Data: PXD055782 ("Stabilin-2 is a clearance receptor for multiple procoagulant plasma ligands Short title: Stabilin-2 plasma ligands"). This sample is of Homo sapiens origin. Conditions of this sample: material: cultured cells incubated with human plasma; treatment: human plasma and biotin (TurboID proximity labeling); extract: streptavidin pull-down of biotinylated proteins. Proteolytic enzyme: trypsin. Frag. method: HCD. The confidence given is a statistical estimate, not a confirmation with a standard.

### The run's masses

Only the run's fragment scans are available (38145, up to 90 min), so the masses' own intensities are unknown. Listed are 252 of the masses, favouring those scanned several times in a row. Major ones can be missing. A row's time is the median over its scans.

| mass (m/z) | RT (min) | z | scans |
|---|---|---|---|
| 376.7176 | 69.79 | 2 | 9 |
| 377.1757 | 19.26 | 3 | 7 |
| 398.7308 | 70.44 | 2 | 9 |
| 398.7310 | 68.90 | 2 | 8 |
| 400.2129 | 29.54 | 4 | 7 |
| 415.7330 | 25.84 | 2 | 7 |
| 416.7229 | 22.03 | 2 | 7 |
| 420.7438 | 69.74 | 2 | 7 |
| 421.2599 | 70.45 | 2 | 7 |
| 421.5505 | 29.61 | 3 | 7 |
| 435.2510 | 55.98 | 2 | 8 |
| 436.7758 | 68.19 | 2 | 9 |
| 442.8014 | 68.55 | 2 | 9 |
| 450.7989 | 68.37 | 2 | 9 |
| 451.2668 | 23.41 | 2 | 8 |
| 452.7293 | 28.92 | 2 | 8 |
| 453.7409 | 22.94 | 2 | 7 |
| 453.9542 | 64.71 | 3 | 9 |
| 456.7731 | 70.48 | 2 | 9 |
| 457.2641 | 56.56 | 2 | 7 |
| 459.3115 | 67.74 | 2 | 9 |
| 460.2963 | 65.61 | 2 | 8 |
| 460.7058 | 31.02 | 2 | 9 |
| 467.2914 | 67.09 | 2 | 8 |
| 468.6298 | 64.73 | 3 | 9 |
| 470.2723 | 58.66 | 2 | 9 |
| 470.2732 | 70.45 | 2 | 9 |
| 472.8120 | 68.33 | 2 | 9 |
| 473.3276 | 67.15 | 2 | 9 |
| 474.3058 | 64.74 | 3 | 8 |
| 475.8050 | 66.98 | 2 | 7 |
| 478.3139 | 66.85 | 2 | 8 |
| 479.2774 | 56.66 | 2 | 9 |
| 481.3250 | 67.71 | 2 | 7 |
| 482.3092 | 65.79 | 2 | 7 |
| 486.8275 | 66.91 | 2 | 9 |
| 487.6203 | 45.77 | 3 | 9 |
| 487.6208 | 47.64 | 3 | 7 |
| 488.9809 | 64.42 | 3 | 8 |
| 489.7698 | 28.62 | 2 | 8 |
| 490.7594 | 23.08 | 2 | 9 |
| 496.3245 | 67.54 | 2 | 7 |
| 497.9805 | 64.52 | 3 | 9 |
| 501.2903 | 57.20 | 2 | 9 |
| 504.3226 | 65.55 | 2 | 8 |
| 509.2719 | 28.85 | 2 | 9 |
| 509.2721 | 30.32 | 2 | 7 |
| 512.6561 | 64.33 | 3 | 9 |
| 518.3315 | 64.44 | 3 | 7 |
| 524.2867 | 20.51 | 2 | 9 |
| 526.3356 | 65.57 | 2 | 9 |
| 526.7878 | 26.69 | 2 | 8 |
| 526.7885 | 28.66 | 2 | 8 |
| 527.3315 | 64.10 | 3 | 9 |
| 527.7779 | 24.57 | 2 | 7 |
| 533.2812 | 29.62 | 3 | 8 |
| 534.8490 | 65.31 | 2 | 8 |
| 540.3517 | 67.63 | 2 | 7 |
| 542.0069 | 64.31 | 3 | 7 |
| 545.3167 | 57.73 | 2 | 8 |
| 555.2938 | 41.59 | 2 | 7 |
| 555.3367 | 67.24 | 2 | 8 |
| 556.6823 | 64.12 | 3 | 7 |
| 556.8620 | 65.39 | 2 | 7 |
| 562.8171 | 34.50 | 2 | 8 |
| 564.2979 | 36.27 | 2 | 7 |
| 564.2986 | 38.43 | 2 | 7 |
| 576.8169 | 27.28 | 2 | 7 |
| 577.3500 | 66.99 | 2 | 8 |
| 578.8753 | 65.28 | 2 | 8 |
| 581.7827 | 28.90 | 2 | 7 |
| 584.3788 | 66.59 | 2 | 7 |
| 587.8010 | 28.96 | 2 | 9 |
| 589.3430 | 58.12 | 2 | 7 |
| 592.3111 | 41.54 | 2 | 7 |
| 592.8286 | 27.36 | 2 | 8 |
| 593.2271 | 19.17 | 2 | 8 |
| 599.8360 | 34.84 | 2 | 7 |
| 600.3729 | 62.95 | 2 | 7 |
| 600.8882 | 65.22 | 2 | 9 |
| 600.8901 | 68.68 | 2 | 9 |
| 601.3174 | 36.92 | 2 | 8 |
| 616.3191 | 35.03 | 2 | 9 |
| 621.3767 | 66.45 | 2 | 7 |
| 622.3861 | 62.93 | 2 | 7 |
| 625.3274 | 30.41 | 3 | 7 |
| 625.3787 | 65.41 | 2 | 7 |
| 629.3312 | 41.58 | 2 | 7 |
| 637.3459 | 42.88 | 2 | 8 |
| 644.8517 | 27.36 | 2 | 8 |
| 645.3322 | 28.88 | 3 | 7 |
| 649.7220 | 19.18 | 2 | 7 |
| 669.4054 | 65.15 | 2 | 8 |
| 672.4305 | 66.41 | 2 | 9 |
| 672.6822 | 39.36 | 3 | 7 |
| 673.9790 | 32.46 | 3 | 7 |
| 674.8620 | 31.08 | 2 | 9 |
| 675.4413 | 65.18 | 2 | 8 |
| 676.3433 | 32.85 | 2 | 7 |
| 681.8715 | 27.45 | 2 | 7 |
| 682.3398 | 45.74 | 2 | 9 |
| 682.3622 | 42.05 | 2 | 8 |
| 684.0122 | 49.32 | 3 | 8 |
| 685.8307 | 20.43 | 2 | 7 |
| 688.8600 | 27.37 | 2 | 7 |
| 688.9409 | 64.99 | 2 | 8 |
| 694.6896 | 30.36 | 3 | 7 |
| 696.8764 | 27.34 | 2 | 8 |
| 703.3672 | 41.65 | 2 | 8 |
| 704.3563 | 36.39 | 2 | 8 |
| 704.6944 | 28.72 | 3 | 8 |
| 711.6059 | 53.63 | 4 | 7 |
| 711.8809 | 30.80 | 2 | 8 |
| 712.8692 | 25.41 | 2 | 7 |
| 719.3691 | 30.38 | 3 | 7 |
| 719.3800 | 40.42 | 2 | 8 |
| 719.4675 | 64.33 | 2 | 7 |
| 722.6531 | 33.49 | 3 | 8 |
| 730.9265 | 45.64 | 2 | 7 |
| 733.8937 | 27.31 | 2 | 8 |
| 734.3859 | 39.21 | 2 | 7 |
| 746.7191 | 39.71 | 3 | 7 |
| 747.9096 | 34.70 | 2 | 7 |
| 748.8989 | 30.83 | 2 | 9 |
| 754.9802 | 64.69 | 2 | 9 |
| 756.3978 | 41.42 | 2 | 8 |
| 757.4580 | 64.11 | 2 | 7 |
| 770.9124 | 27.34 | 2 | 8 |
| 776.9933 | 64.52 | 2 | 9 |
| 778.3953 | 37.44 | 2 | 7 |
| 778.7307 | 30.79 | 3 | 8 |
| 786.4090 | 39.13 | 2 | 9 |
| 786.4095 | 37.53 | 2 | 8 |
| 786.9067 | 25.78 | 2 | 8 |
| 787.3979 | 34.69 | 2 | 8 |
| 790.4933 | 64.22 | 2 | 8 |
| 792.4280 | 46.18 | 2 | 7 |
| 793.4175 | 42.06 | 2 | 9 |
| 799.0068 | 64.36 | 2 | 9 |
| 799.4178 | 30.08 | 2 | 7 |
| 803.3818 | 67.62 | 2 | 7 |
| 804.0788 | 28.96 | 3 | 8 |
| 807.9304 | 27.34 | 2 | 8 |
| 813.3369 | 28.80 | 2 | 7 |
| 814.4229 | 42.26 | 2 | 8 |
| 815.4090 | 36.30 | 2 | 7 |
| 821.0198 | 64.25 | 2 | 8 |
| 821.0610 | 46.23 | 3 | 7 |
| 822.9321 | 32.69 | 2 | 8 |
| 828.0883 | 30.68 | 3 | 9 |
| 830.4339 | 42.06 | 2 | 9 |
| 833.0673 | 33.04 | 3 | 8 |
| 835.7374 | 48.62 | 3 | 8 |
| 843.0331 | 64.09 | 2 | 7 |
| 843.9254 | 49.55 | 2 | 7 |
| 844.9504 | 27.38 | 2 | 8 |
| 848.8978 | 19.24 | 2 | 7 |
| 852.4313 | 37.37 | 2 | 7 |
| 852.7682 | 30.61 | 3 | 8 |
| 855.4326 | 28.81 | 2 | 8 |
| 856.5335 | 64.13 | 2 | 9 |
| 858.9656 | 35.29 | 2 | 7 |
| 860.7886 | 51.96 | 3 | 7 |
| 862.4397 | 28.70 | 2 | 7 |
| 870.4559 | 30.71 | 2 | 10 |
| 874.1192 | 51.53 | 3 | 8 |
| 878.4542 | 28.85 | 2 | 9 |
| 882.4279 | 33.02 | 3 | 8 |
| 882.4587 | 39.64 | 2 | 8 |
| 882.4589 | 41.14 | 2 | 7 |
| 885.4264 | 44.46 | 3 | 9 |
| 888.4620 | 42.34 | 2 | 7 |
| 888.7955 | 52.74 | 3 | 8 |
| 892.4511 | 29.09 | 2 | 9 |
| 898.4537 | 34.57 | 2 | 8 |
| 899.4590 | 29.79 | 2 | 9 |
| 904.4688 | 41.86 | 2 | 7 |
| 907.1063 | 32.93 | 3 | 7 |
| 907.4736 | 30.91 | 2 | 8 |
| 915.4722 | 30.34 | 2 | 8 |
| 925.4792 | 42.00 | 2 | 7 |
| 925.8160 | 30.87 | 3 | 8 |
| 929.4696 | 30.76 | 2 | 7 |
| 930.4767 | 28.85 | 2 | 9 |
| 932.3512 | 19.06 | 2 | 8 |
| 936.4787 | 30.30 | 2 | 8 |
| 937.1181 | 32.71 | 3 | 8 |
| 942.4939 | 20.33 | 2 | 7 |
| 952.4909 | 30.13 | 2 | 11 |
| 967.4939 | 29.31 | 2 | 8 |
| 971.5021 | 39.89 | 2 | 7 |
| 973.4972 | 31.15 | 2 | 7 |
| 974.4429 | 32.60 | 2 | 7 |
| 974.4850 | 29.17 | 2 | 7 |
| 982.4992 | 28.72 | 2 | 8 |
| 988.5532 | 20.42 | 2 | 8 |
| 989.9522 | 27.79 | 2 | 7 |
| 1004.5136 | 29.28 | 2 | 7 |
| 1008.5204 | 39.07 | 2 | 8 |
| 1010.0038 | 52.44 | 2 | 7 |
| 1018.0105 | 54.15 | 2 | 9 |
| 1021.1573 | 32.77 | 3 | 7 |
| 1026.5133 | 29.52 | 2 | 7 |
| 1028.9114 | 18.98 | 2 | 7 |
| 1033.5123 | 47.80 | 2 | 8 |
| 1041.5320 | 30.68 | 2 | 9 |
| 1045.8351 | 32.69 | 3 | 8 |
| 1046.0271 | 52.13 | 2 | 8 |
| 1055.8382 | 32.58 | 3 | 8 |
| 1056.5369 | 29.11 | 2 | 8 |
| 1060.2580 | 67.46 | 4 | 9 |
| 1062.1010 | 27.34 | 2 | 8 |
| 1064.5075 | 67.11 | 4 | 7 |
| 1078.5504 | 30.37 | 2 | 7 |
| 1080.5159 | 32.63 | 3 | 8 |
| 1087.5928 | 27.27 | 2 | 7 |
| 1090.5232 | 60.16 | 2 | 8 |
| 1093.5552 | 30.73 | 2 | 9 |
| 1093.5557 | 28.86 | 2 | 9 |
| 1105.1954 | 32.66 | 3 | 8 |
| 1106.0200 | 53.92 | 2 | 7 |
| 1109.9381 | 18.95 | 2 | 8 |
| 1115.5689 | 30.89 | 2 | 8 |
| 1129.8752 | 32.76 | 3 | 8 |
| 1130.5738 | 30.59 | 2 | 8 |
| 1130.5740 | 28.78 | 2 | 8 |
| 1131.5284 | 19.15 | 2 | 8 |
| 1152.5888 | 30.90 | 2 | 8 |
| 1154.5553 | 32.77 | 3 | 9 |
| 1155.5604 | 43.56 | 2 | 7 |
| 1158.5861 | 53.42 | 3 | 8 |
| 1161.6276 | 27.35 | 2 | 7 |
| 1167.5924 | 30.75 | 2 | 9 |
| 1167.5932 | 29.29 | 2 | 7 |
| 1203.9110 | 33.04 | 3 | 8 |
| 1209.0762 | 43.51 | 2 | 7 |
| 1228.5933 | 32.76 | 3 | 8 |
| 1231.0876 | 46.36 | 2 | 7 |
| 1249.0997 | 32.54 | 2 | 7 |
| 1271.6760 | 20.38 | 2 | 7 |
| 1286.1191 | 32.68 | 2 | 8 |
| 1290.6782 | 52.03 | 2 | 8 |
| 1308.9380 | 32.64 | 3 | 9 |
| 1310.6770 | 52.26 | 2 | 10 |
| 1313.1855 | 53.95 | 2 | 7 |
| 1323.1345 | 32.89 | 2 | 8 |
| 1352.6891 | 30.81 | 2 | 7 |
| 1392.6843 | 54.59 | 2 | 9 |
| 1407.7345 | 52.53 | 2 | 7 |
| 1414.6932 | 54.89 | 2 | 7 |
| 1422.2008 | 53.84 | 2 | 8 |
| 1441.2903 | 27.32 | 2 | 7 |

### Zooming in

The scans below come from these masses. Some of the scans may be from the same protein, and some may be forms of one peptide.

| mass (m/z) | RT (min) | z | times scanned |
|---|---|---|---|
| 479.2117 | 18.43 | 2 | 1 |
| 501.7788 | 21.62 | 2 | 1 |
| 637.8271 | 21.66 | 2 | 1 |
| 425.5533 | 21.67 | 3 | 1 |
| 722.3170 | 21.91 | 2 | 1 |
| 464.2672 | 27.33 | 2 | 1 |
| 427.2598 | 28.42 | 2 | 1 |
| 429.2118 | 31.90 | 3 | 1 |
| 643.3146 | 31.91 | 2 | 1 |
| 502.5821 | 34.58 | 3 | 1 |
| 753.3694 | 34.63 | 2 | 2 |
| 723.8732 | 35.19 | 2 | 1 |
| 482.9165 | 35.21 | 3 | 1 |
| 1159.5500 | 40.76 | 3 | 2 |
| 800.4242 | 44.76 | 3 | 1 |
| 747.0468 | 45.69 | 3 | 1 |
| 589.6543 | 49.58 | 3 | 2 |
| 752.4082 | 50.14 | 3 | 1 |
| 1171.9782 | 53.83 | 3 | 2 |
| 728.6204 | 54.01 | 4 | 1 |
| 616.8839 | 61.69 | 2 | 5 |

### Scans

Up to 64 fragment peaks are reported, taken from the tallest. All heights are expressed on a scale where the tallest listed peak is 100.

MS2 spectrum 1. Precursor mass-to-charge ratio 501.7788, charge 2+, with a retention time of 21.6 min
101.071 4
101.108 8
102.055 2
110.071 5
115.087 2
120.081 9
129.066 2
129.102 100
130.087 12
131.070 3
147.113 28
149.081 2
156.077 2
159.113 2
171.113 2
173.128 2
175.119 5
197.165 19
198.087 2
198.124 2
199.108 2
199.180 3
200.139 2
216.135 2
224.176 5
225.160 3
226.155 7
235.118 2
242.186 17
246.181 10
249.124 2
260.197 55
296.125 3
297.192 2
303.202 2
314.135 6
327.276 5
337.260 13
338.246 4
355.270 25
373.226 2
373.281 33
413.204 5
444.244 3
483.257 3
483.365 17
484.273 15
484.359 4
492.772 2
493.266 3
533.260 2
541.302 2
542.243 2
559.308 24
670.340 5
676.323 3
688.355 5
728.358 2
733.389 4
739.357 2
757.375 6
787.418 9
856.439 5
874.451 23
Likeliest peptide: KSVEPSEVK (99%)
Source protein: Serine/Arginine-related protein 53 (RSRC1, Q96IZ7)
Assignments:
- a1, 101.108
- imm(E), 102.055
- y1-H2O, 129.102
- y1-NH3, 130.087
- y1, 147.113
- b2-H2O, 198.124
- b2-NH3, 199.108
- b2, 216.135
- y2, 246.181
- int. EPS-H2O, 296.125
- b3-H2O, 297.192
- int. EPS, 314.135
- int. SVEP, 413.204
- b4, 444.244
- parent-H2O++, 492.772
- parent-NH3++, 493.266
- b5, 541.302
- y5, 559.308
- y6-H2O, 670.340
- y6, 688.355
- b7-H2O, 739.357
- b7, 757.375
- y7, 787.418
- b8, 856.439
- y8, 874.451

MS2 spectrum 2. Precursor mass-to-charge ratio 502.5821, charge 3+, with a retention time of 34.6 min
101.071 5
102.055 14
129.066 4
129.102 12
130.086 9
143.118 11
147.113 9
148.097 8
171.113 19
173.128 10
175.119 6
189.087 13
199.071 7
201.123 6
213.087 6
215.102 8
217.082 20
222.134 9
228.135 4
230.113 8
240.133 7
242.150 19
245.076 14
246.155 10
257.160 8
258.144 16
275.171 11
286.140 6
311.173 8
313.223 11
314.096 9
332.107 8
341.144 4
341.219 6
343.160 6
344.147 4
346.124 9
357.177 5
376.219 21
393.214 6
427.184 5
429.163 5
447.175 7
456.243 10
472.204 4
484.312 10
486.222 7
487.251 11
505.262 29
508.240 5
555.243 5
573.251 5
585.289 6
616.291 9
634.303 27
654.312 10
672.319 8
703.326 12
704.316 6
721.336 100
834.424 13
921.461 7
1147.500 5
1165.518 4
Likeliest peptide: LGAVDESLSEETQK (99%)
Source protein: ERO1-like protein alpha (ERO1A, Q96HE7)
Assignments:
- imm(Q), 101.071
- imm(E), 102.055
- int. GA, 129.066
- y1-H2O, 129.102
- y1-NH3, 130.086
- a2, 143.118
- y1, 147.113
- b2, 171.113
- int. SL-CO, 173.128
- int. ES-CO, 189.087
- int. ES-H2O, 199.071
- int. SL, 201.123
- int. VD, 215.102
- int. ES, 217.082
- int. GAV, 228.135
- int. TQ, 230.113
- b3, 242.150
- int. DE, 245.076
- y2-H2O, 257.160
- y2-NH3, 258.144
- y2, 275.171
- int. AVD, 286.140
- a4, 313.223
- int. DES-H2O, 314.096
- int. DES, 332.107
- b4, 341.219
- int. GAVD, 343.160
- int. VDE, 344.147
- int. SEE, 346.124
- y3, 376.219
- int. SEET, 447.175
- b5, 456.243
- y4-H2O, 487.251
- y4, 505.262
- b6, 585.289
- y5-H2O, 616.291
- y5, 634.303
- b7-H2O, 654.312
- b7, 672.319
- y6-H2O, 703.326
- y6-NH3, 704.316
- y6, 721.336
- y7, 834.424
- y8, 921.461
- y10, 1165.518

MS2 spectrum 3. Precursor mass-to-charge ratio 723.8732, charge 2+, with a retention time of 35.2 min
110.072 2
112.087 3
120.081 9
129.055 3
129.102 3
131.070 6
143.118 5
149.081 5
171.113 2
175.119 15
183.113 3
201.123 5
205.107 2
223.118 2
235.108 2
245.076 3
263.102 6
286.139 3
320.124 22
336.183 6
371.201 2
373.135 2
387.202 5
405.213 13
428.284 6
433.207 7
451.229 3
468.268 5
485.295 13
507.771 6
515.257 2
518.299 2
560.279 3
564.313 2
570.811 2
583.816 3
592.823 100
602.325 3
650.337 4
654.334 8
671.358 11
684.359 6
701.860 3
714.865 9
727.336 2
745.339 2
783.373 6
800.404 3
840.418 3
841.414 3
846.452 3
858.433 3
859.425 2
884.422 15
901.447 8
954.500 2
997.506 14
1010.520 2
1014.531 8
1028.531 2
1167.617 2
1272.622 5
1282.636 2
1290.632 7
Likeliest peptide: FDGILTEGEGPRR (99%)
Source protein: ERO1-like protein alpha (ERO1A, Q96HE7)
Assignments:
- imm(R-NH3), 112.087
- imm(F), 120.081
- int. GI-CO, 143.118
- int. GI, 171.113
- y1, 175.119
- a2, 235.108
- b2, 263.102
- int. DGI, 286.139
- b3, 320.124
- y6++, 336.183
- int. EGEG, 373.135
- a4, 405.213
- b4, 433.207
- y8++, 451.229
- y4-NH3, 468.268
- y4, 485.295
- y9++, 507.771
- y10++, 564.313
- y11-H2O++, 583.816
- y11++, 592.823
- y12++, 650.337
- y6-NH3, 654.334
- y6, 671.358
- parent-H2O++, 714.865
- y7-NH3, 783.373
- y7, 800.404
- y8-NH3, 884.422
- y8, 901.447
- y9-NH3, 997.506
- y9, 1014.531
- y11-NH3, 1167.617
- b12, 1272.622
- y12-NH3, 1282.636

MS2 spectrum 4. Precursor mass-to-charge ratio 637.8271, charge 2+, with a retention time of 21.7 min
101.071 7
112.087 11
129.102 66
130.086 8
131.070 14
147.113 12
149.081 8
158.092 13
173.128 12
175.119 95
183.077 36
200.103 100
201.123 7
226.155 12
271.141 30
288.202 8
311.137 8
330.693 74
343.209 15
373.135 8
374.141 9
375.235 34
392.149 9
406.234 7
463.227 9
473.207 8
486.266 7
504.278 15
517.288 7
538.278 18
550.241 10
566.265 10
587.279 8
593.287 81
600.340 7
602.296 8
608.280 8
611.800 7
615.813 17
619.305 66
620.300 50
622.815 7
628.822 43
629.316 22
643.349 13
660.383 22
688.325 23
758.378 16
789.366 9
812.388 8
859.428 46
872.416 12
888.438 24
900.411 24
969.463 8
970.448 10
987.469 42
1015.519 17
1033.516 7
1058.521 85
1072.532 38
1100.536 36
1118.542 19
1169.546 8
Likeliest peptide: AQAQTDRESLR (99%)
Source protein: HLA class I histocompatibility antigen, B alpha chain (HLA-B, P01889)
Assignments:
- imm(Q), 101.071
- imm(R-NH3), 112.087
- y1-NH3, 158.092
- int. SL-CO, 173.128
- y1, 175.119
- b2-NH3, 183.077
- b2, 200.103
- int. SL, 201.123
- b3, 271.141
- y2, 288.202
- y5++, 330.693
- y3, 375.235
- y4-H2O, 486.266
- y4, 504.278
- y9++, 538.278
- parent-H2O++, 628.822
- parent-NH3++, 629.316
- y5-NH3, 643.349
- y5, 660.383
- y6-NH3, 758.378
- y7-NH3, 859.428
- a8, 872.416
- b8, 900.411
- y9-NH3, 1058.521
- a10, 1072.532
- b10, 1100.536

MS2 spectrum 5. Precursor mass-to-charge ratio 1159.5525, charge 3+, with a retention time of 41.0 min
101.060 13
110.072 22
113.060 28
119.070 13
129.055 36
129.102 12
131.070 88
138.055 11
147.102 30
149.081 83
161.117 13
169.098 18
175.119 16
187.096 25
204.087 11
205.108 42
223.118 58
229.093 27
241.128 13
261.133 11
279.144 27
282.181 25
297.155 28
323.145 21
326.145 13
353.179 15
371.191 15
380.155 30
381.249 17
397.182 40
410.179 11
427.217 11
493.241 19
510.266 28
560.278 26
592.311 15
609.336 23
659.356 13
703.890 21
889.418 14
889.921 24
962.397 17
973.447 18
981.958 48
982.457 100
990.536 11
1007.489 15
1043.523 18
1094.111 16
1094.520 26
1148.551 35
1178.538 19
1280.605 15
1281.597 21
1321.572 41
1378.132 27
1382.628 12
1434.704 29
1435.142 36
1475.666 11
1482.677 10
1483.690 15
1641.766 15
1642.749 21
Likeliest peptide: unknown

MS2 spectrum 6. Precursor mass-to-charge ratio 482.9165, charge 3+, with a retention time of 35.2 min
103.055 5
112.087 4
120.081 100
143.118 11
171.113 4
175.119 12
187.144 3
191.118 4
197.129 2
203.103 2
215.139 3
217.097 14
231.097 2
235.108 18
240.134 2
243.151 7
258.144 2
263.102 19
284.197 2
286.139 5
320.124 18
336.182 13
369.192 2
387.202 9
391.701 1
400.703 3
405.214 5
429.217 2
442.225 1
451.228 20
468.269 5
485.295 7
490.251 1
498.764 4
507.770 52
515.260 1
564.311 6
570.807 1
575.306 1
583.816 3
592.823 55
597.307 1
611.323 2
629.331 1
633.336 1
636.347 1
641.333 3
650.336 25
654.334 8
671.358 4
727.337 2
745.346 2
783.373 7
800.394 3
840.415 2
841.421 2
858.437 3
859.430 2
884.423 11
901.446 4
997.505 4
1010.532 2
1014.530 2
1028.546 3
Same neutral mass as scan 3, in a different charge state and at about the same time. Shared peaks include that scan's y7, y8, y8++, y9, y9++, y10++, y11++ and y12++.
Likeliest peptide: FDGILTEGEGPRR (99%)
Source protein: ERO1-like protein alpha (ERO1A, Q96HE7)
Assignments:
- imm(R-NH3), 112.087
- imm(F), 120.081
- int. GI-CO, 143.118
- int. GI, 171.113
- y1, 175.119
- int. LT-CO, 187.144
- int. LT-H2O, 197.129
- int. TE-CO, 203.103
- int. LT, 215.139
- int. TE, 231.097
- a2, 235.108
- y4++, 243.151
- b2, 263.102
- int. GIL, 284.197
- int. DGI, 286.139
- b3, 320.124
- y6++, 336.182
- y7-H2O++, 391.701
- y7++, 400.703
- y8-H2O++, 442.225
- y8++, 451.228
- y4-NH3, 468.269
- y4, 485.295
- y9-H2O++, 498.764
- y9++, 507.770
- y10++, 564.311
- y11-H2O++, 583.816
- y11++, 592.823
- y5-NH3, 597.307
- b6-H2O, 629.331
- y12-H2O++, 641.333
- y12++, 650.336
- y6-NH3, 654.334
- y6, 671.358
- y7-NH3, 783.373
- y7, 800.394
- y8-NH3, 884.423
- y8, 901.446
- y9-NH3, 997.505
- y9, 1014.530

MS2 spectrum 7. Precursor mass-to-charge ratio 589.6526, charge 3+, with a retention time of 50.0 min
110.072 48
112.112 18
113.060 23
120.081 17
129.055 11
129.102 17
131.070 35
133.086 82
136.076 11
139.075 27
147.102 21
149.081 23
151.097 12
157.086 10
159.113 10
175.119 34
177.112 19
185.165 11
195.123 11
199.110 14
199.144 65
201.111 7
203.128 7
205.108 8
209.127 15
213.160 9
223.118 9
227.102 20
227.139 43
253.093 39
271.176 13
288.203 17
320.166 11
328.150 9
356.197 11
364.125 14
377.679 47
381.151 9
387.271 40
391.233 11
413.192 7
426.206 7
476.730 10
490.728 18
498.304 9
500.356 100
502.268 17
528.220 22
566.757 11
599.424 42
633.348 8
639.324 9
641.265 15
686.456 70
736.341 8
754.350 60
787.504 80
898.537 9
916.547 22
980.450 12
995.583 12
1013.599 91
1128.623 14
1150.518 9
Likeliest peptide: no reliable match

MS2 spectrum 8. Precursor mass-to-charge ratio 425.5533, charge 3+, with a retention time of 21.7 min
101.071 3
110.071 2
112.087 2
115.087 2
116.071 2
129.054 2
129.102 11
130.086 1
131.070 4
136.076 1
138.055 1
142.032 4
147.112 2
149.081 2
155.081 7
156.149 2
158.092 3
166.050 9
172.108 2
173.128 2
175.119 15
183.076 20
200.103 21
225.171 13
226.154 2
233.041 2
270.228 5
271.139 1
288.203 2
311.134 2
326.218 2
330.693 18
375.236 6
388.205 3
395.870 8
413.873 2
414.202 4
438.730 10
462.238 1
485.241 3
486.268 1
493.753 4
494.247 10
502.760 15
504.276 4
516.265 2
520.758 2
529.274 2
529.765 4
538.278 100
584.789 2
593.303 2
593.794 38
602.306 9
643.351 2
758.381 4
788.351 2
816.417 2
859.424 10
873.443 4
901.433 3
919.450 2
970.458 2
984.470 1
Same neutral mass as scan 4, in a different charge state and at about the same time. Recurring here: scan 4's b2, b3, y1, y2, y3, y4, y5++ and y9++.
Likeliest peptide: AQAQTDRESLR (99%)
Source protein: HLA class I histocompatibility antigen, B alpha chain (HLA-B, P01889)
Assignments:
- imm(Q), 101.071
- imm(R-NH3), 112.087
- y1-NH3, 158.092
- a2, 172.108
- y1, 175.119
- b2-NH3, 183.076
- b2, 200.103
- b3, 271.139
- y2, 288.203
- y5++, 330.693
- y3, 375.236
- y6++, 388.205
- y7++, 438.730
- y4-H2O, 486.268
- y8-H2O++, 493.753
- y8-NH3++, 494.247
- y8++, 502.760
- y4, 504.276
- y9-H2O++, 529.274
- y9-NH3++, 529.765
- y9++, 538.278
- y10-H2O++, 593.303
- y10-NH3++, 593.794
- y10++, 602.306
- y5-NH3, 643.351
- y6-NH3, 758.381
- y7-NH3, 859.424

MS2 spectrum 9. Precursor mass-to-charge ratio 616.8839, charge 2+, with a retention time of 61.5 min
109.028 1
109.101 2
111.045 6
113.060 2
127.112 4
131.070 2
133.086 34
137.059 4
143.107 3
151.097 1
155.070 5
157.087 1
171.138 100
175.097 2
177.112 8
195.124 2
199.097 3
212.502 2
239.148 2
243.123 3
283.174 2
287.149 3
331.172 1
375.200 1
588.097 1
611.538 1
Likeliest peptide: no confident match

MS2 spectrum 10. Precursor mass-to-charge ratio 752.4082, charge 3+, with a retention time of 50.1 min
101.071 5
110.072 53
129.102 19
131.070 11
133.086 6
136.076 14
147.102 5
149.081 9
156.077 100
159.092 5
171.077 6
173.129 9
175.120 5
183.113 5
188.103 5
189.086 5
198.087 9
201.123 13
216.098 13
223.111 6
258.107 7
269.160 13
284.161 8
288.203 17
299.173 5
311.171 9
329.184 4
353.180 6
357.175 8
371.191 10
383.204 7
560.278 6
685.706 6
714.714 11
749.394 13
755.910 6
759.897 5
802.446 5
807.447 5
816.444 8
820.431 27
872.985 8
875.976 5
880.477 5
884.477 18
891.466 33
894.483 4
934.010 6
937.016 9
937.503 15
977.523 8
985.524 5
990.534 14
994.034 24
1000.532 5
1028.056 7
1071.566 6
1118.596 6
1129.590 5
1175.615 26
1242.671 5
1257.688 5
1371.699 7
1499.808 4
Likeliest peptide: ISTSVKELENFRNLLQNIH (99%)
Source protein: ERO1-like protein alpha (ERO1A, Q96HE7)
Assignments:
- imm(Q), 101.071
- imm(H), 110.072
- y1, 156.077
- int. ST-H2O, 171.077
- a2, 173.129
- b2-H2O, 183.113
- int. ST, 189.086
- b2, 201.123
- y2, 269.160
- b3-H2O, 284.161
- int. LEN, 357.175
- b4-H2O, 371.191
- y3, 383.204
- y17+++, 685.706
- y18+++, 714.714
- y12++, 755.910
- b13++, 759.897
- b14-H2O++, 807.447
- b14++, 816.444
- y13++, 820.431
- b15++, 872.985
- y14-NH3++, 875.976
- y14++, 884.477
- y15++, 934.010
- b16++, 937.016
- y16++, 977.523
- b17-NH3++, 985.524
- y8-NH3, 990.534
- b17++, 994.034
- y17++, 1028.056
- y18++, 1071.566

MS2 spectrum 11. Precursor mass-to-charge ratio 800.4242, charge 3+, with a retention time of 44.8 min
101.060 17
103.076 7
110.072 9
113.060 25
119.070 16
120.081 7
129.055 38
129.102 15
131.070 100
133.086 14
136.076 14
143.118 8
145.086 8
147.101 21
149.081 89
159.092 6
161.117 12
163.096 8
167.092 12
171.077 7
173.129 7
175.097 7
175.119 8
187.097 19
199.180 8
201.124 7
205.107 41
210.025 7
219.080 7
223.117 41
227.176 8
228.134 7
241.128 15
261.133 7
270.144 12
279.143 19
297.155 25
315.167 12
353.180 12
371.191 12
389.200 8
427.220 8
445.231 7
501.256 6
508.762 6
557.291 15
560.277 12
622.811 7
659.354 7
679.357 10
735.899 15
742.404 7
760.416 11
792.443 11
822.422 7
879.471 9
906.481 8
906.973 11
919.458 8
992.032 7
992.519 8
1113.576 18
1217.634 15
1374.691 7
Likeliest peptide: unknown

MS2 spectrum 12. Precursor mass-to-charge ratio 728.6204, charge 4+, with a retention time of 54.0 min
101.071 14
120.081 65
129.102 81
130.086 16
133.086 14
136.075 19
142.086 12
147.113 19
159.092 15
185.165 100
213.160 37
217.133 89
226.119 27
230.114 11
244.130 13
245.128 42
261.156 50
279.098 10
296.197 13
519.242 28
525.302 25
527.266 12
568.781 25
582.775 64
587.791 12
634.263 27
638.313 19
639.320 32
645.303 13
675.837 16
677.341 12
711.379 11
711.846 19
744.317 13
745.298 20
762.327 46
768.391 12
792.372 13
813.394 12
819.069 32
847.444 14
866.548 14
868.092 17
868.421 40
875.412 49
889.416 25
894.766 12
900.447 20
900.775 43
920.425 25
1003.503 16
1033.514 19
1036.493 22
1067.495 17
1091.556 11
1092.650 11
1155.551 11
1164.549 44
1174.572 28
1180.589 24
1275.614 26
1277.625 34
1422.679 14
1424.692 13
Likeliest peptide: VLPFFERPDFQLFTGNKIQDEENK (99%)
Source protein: ERO1-like protein alpha (ERO1A, Q96HE7)
Assignments:
- imm(Q), 101.071
- imm(F), 120.081
- y1-H2O, 129.102
- y1-NH3, 130.086
- y1, 147.113
- a2, 185.165
- b2, 213.160
- int. PF-CO, 217.133
- y2-NH3, 244.130
- int. PF, 245.128
- y2, 261.156
- y4, 519.242
- y10++, 587.791
- y5, 634.263
- y11++, 638.313
- int. PFFER, 677.341
- y12++, 711.846
- y6-H2O, 744.317
- y6-NH3, 745.298
- y6, 762.327
- y13++, 768.391
- y20+++, 819.069
- y21+++, 868.092
- y21+++ M+1, 868.421
- y7, 875.412
- y22+++, 900.447
- y22+++ M+1, 900.775
- y8, 1003.503
- y10, 1174.572
- y11, 1275.614
- y12, 1422.679

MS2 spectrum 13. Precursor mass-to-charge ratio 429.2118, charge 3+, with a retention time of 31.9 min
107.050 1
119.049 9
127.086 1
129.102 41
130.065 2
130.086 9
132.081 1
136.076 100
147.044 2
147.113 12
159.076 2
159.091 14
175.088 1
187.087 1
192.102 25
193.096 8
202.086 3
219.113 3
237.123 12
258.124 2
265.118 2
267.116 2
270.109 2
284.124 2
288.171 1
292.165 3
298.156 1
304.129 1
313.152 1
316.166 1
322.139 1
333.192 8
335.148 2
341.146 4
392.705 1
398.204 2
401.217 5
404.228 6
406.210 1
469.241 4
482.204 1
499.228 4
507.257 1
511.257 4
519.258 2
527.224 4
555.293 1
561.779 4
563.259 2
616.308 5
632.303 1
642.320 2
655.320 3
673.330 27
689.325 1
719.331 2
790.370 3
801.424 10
Likeliest peptide: YTGYKGPDAWK (99%)
Source protein: ERO1-like protein alpha (ERO1A, Q96HE7)
Assignments:
- y1-H2O, 129.102
- y1-NH3, 130.086
- imm(Y), 136.076
- y1, 147.113
- int. TG, 159.076
- imm(W), 159.091
- a2, 237.123
- int. AW, 258.124
- b2, 265.118
- int. GPD, 270.109
- int. PDA, 284.124
- int. YK, 292.165
- b3-H2O, 304.129
- y2-NH3, 316.166
- b3, 322.139
- y2, 333.192
- int. GPDA, 341.146
- y7-NH3++, 392.705
- int. KGPD, 398.204
- y7++, 401.217
- y3, 404.228
- int. GYKG, 406.210
- y9++, 511.257
- y4, 519.258
- y10++, 561.779
- y5, 616.308
- y6-H2O, 655.320
- y6, 673.330
- y7, 801.424

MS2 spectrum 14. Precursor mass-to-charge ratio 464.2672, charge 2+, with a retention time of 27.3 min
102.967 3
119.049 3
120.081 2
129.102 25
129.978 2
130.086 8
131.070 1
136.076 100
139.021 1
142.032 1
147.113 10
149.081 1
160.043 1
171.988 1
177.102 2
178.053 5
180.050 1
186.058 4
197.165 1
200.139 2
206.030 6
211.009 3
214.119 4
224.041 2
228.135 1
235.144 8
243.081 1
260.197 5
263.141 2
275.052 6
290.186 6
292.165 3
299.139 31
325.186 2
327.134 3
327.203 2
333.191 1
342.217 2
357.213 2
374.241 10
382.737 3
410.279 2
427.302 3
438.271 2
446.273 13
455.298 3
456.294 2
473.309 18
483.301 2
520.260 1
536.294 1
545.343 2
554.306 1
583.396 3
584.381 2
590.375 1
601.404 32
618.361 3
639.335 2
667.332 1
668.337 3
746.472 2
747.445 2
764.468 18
Likeliest peptide: YYKVNLK (99%)
Source protein: ERO1-like protein alpha (ERO1A, Q96HE7) (or a close relative)
Assignments:
- y1-H2O, 129.102
- y1-NH3, 130.086
- imm(Y), 136.076
- y1, 147.113
- int. NL-CO, 200.139
- int. VN, 214.119
- int. NL, 228.135
- y2, 260.197
- int. YK, 292.165
- a2, 299.139
- b2, 327.134
- int. VNL, 327.203
- y3-NH3, 357.213
- y3, 374.241
- y6++, 382.737
- y4-H2O, 455.298
- y4, 473.309
- y5-NH3, 584.381
- y5, 601.404
- b5, 668.337
- y6-NH3, 747.445
- y6, 764.468

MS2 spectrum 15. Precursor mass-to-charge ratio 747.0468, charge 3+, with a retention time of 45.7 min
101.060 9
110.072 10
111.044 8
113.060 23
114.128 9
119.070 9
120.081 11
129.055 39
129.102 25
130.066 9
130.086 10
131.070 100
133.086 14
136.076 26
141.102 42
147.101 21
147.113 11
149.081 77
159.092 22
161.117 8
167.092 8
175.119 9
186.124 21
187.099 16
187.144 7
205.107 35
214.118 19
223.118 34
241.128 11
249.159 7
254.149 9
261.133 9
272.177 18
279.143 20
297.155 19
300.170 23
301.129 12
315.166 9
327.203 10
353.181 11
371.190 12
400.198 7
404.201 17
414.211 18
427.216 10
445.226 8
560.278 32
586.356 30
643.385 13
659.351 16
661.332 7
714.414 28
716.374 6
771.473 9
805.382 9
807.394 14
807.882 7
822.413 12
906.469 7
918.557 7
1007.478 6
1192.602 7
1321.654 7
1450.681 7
Likeliest peptide: IWNVIYEENC[Carbamidomethyl]FK[Carbamidomethyl]PQTIK (75%)
Source protein: ERO1-like protein alpha (ERO1A, Q96HE7), if the peptide is right
Assignments:
- imm(F), 120.081
- y1-H2O, 129.102
- y1-NH3, 130.086
- imm(Y), 136.076
- y1, 147.113
- imm(W), 159.092
- a2, 272.177
- b2, 300.170
- int. NVI, 327.203
- int. WNV, 400.198
- b3, 414.211
- y5, 586.356
- y10++, 661.332
- y6, 771.473
- y12++, 807.394
- y9, 1192.602
- y10, 1321.654

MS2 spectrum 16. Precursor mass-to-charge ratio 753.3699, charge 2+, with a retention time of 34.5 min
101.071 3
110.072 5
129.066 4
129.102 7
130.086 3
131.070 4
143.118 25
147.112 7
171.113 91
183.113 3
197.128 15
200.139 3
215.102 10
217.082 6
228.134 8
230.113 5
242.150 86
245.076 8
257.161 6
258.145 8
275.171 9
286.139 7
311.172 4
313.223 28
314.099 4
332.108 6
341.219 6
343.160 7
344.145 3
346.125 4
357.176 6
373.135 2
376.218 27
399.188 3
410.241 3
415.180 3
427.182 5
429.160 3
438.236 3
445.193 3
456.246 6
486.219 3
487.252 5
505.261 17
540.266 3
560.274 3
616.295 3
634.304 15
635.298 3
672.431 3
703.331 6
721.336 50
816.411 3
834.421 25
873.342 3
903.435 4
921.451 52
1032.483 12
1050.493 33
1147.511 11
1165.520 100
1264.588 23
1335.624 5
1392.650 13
The same neutral mass as scan 2, in a different charge state and at about the same time. The peaks in common include scan 2's y2, y3, y4, y5, y6, y7, y8 and y10.
Likeliest peptide: LGAVDESLSEETQK (99%)
Source protein: ERO1-like protein alpha (ERO1A, Q96HE7)
Assignments:
- imm(Q), 101.071
- int. GA, 129.066
- y1-H2O, 129.102
- y1-NH3, 130.086
- a2, 143.118
- y1, 147.112
- b2, 171.113
- int. VD, 215.102
- int. ES, 217.082
- int. GAV, 228.134
- int. TQ, 230.113
- b3, 242.150
- int. DE, 245.076
- y2-H2O, 257.161
- y2-NH3, 258.145
- y2, 275.171
- int. AVD, 286.139
- a4, 313.223
- int. DES-H2O, 314.099
- int. DES, 332.108
- b4, 341.219
- int. GAVD, 343.160
- int. VDE, 344.145
- int. SEE, 346.125
- y3, 376.218
- int. AVDE, 415.180
- b5-H2O, 438.236
- int. DESL, 445.193
- b5, 456.246
- y4-H2O, 487.252
- y4, 505.261
- y5-H2O, 616.295
- y5, 634.304
- y6-H2O, 703.331
- y6, 721.336
- y7-H2O, 816.411
- y7, 834.421
- y8-H2O, 903.435
- y8, 921.451
- y9-H2O, 1032.483
- y9, 1050.493
- y10-H2O, 1147.511
- y10, 1165.520
- y11, 1264.588
- y12, 1335.624
- y13, 1392.650

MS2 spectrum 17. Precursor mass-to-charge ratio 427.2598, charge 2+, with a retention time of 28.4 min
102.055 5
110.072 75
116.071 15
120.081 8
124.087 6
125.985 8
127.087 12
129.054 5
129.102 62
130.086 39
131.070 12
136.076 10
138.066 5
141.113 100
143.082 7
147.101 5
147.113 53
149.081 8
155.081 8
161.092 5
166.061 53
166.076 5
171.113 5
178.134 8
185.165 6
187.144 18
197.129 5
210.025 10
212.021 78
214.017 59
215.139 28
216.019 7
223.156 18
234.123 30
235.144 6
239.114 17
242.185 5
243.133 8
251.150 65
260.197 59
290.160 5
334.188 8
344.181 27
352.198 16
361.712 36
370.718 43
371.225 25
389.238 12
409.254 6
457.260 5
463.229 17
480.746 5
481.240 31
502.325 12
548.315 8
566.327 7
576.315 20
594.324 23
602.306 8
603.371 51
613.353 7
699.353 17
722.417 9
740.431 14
Likeliest peptide: IHTLELK (99%)
Source protein: Cell cycle and apoptosis regulator protein 2 (CCAR2, Q8N163)
Assignments:
- imm(E), 102.055
- imm(H), 110.072
- y1-H2O, 129.102
- y1-NH3, 130.086
- y1, 147.113
- int. TL-CO, 187.144
- int. TL-H2O, 197.129
- int. TL, 215.139
- a2, 223.156
- int. HT, 239.114
- y2-H2O, 242.185
- int. LE, 243.133
- b2, 251.150
- y2, 260.197
- b3-H2O, 334.188
- int. TLE, 344.181
- b3, 352.198
- y6-H2O++, 361.712
- y6++, 370.718
- y3-H2O, 371.225
- y3, 389.238
- int. HTLE, 481.240
- y4, 502.325
- a5, 566.327
- b5-H2O, 576.315
- b5, 594.324
- y5, 603.371
- y6-H2O, 722.417
- y6, 740.431

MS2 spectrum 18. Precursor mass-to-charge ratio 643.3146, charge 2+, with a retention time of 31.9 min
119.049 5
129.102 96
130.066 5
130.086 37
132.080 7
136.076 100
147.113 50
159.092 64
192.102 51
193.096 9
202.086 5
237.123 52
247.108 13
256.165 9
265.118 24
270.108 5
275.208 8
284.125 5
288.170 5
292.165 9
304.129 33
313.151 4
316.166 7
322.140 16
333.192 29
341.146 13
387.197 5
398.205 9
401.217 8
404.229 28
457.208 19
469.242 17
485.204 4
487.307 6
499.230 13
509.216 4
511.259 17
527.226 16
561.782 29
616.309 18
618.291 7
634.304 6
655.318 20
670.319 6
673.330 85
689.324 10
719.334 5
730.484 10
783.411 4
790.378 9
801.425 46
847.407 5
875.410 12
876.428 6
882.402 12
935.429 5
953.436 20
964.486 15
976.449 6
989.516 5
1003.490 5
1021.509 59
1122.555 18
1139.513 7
The same neutral mass as scan 13, in a different charge state and at about the same time. The peaks in common include scan 13's y2, y3, y5, y6, y7, y7++, y9++ and y10++.
Likeliest peptide: YTGYKGPDAWK (99%)
Source protein: ERO1-like protein alpha (ERO1A, Q96HE7)
Assignments:
- y1-H2O, 129.102
- y1-NH3, 130.086
- imm(Y), 136.076
- y1, 147.113
- imm(W), 159.092
- a2, 237.123
- b2-H2O, 247.108
- b2, 265.118
- int. GPD, 270.108
- int. PDA, 284.125
- int. YK, 292.165
- b3-H2O, 304.129
- y2-NH3, 316.166
- b3, 322.140
- y2, 333.192
- int. GPDA, 341.146
- int. KGPD, 398.205
- y7++, 401.217
- y3, 404.229
- a4, 457.208
- b4, 485.204
- y9++, 511.259
- y10++, 561.782
- y5, 616.309
- parent-H2O++, 634.304
- y6-H2O, 655.318
- b6, 670.319
- y6, 673.330
- y7-H2O, 783.411
- y7, 801.425
- b8, 882.402
- b9-H2O, 935.429
- b9, 953.436
- y8, 964.486
- y9-H2O, 1003.490
- y9, 1021.509
- y10, 1122.555
- b10, 1139.513

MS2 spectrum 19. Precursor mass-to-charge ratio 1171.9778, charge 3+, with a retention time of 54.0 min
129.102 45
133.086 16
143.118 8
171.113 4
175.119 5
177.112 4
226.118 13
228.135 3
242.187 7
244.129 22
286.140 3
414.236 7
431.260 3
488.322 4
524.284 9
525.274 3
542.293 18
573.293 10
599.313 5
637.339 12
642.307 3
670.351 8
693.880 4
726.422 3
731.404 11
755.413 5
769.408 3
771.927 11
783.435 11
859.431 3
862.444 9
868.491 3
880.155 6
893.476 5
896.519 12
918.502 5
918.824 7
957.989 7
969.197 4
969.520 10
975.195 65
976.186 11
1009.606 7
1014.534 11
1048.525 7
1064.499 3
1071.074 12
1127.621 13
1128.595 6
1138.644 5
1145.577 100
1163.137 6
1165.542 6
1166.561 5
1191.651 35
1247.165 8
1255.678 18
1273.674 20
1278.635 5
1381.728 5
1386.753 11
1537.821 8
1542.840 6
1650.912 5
Likeliest peptide: VANGLLGDQGLPGVFVLYELSPMMVKLTEKHR via the M+2 peak (45%); VAN[Deamidated]GLLGDQGLPGVFVLYELSPMMVKLTEKHR via the M+1 peak (10%)
Either deamidation, or the instrument picked a heavier isotope.
Source protein: Endoplasmic reticulum-Golgi intermediate compartment protein 3 (ERGIC3, Q9Y282), if the peptide is right
Assignments under the best match:
- a2, 143.118
- b2, 171.113
- y1, 175.119
- y5, 670.351
- y6, 783.435
- y10-NH3, 1255.678
- b14-H2O, 1273.674
- y24++, 1386.753
- b16, 1537.821
- b17, 1650.912

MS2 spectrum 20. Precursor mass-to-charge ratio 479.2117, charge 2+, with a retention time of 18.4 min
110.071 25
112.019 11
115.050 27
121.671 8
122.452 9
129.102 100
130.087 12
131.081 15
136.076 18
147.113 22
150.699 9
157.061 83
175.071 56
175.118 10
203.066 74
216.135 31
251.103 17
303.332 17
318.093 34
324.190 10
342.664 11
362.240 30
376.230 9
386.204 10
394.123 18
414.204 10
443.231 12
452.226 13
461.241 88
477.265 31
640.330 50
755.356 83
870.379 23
Likeliest peptide: SDDYDSKK (99%)
Source protein: Cell cycle and apoptosis regulator protein 2 (CCAR2, Q8N163)
Assignments:
- y1-H2O, 129.102
- y1-NH3, 130.087
- imm(Y), 136.076
- y1, 147.113
- a2, 175.071
- b2, 203.066
- int. SK, 216.135
- b3, 318.093
- y3, 362.240
- int. DDY, 394.123
- y4, 477.265
- y5, 640.330
- y6, 755.356
- y7, 870.379

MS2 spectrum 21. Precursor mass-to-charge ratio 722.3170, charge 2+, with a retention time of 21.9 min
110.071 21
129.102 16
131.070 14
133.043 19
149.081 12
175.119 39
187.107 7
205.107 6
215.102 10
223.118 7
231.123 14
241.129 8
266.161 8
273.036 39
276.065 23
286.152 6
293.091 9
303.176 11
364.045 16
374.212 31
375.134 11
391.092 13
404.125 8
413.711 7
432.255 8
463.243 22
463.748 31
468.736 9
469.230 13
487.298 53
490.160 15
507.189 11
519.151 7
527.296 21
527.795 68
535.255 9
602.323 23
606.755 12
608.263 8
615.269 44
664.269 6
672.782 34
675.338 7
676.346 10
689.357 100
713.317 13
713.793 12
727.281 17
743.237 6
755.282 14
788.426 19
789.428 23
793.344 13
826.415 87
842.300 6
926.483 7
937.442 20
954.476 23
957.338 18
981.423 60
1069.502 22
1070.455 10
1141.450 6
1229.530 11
Likeliest peptide: VDC[Carbamidomethyl]DQHSDIAQR (99%)
Source protein: Endoplasmic reticulum resident protein 44 (ERP44, Q9BS26)
Assignments:
- imm(H), 110.071
- imm(C(cam)), 133.043
- y1, 175.119
- a2, 187.107
- b2, 215.102
- int. DC[Carbamidomethyl], 276.065
- y2-NH3, 286.152
- y2, 303.176
- y3, 374.212
- b3, 375.134
- int. DC[Carbamidomethyl]D, 391.092
- int. C[Carbamidomethyl]DQ, 404.125
- y7++, 413.711
- y8-H2O++, 468.736
- y8-NH3++, 469.230
- y4, 487.298
- b4, 490.160
- int. DC[Carbamidomethyl]DQ, 519.151
- y9++, 535.255
- y5, 602.323
- y10-NH3++, 606.755
- y10++, 615.269
- y11-NH3++, 664.269
- y11++, 672.782
- y6, 689.357
- parent-H2O++, 713.317
- parent-NH3++, 713.793
- a6, 727.281
- b6, 755.282
- y7, 826.415
- b7, 842.300
- y8-NH3, 937.442
- y8, 954.476
- b8, 957.338
- y9, 1069.502
- b10, 1141.450
- y10, 1229.530

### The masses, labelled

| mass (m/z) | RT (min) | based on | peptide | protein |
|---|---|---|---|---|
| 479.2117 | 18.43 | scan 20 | SDDYDSKK | CCAR2 |
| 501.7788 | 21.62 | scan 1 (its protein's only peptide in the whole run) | KSVEPSEVK | RSRC1 (rests on one peptide) |
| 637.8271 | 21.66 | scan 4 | AQAQTDRESLR | HLA-B |
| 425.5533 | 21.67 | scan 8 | AQAQTDRESLR | HLA-B |
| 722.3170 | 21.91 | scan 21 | VDC[Carbamidomethyl]DQHSDIAQR | ERP44 |
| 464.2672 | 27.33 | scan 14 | YYKVNLK | ERO1A (or a close relative) |
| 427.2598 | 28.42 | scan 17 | IHTLELK | CCAR2 |
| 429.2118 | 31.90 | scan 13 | YTGYKGPDAWK | ERO1A |
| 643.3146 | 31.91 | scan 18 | YTGYKGPDAWK | ERO1A |
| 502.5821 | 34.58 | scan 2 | LGAVDESLSEETQK | ERO1A |
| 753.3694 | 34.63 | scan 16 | LGAVDESLSEETQK | ERO1A |
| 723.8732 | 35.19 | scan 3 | FDGILTEGEGPRR | ERO1A |
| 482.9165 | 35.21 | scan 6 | FDGILTEGEGPRR | ERO1A |
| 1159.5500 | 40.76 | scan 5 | no label | - |
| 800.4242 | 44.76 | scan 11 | no label | - |
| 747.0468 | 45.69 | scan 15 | IWNVIYEENC[Carbamidomethyl]FK[Carbamidomethyl]PQTIK (uncertain) | ERO1A, if the peptide is right |
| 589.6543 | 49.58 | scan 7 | no label | - |
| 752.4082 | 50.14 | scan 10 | ISTSVKELENFRNLLQNIH | ERO1A |
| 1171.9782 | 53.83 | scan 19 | VANGLLGDQGLPGVFVLYELSPMMVKLTEKHR via the M+2 peak (only a guess) | ERGIC3, if the peptide is right |
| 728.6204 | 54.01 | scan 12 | VLPFFERPDFQLFTGNKIQDEENK | ERO1A |
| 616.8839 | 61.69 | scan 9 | probably an ethoxylated polymer, one of a series with steps of C2H4O | - |

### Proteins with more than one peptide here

- Scans 2, 3, 6, 10, 12, 13, 14, 16 and 18: 6 peptides of ERO1-like protein alpha (ERO1A, Q96HE7). These scans cover residues 76-82, 137-150, 188-198, 288-300, 318-341 and 450-468 of its 468 residues. 1 of the peptides could also come from a close relative. Scan 15 may belong here too.
- Scans 17 and 20: 2 peptides of Cell cycle and apoptosis regulator protein 2 (CCAR2, Q8N163). These scans cover residues 195-202 and 833-839 of its 923 residues.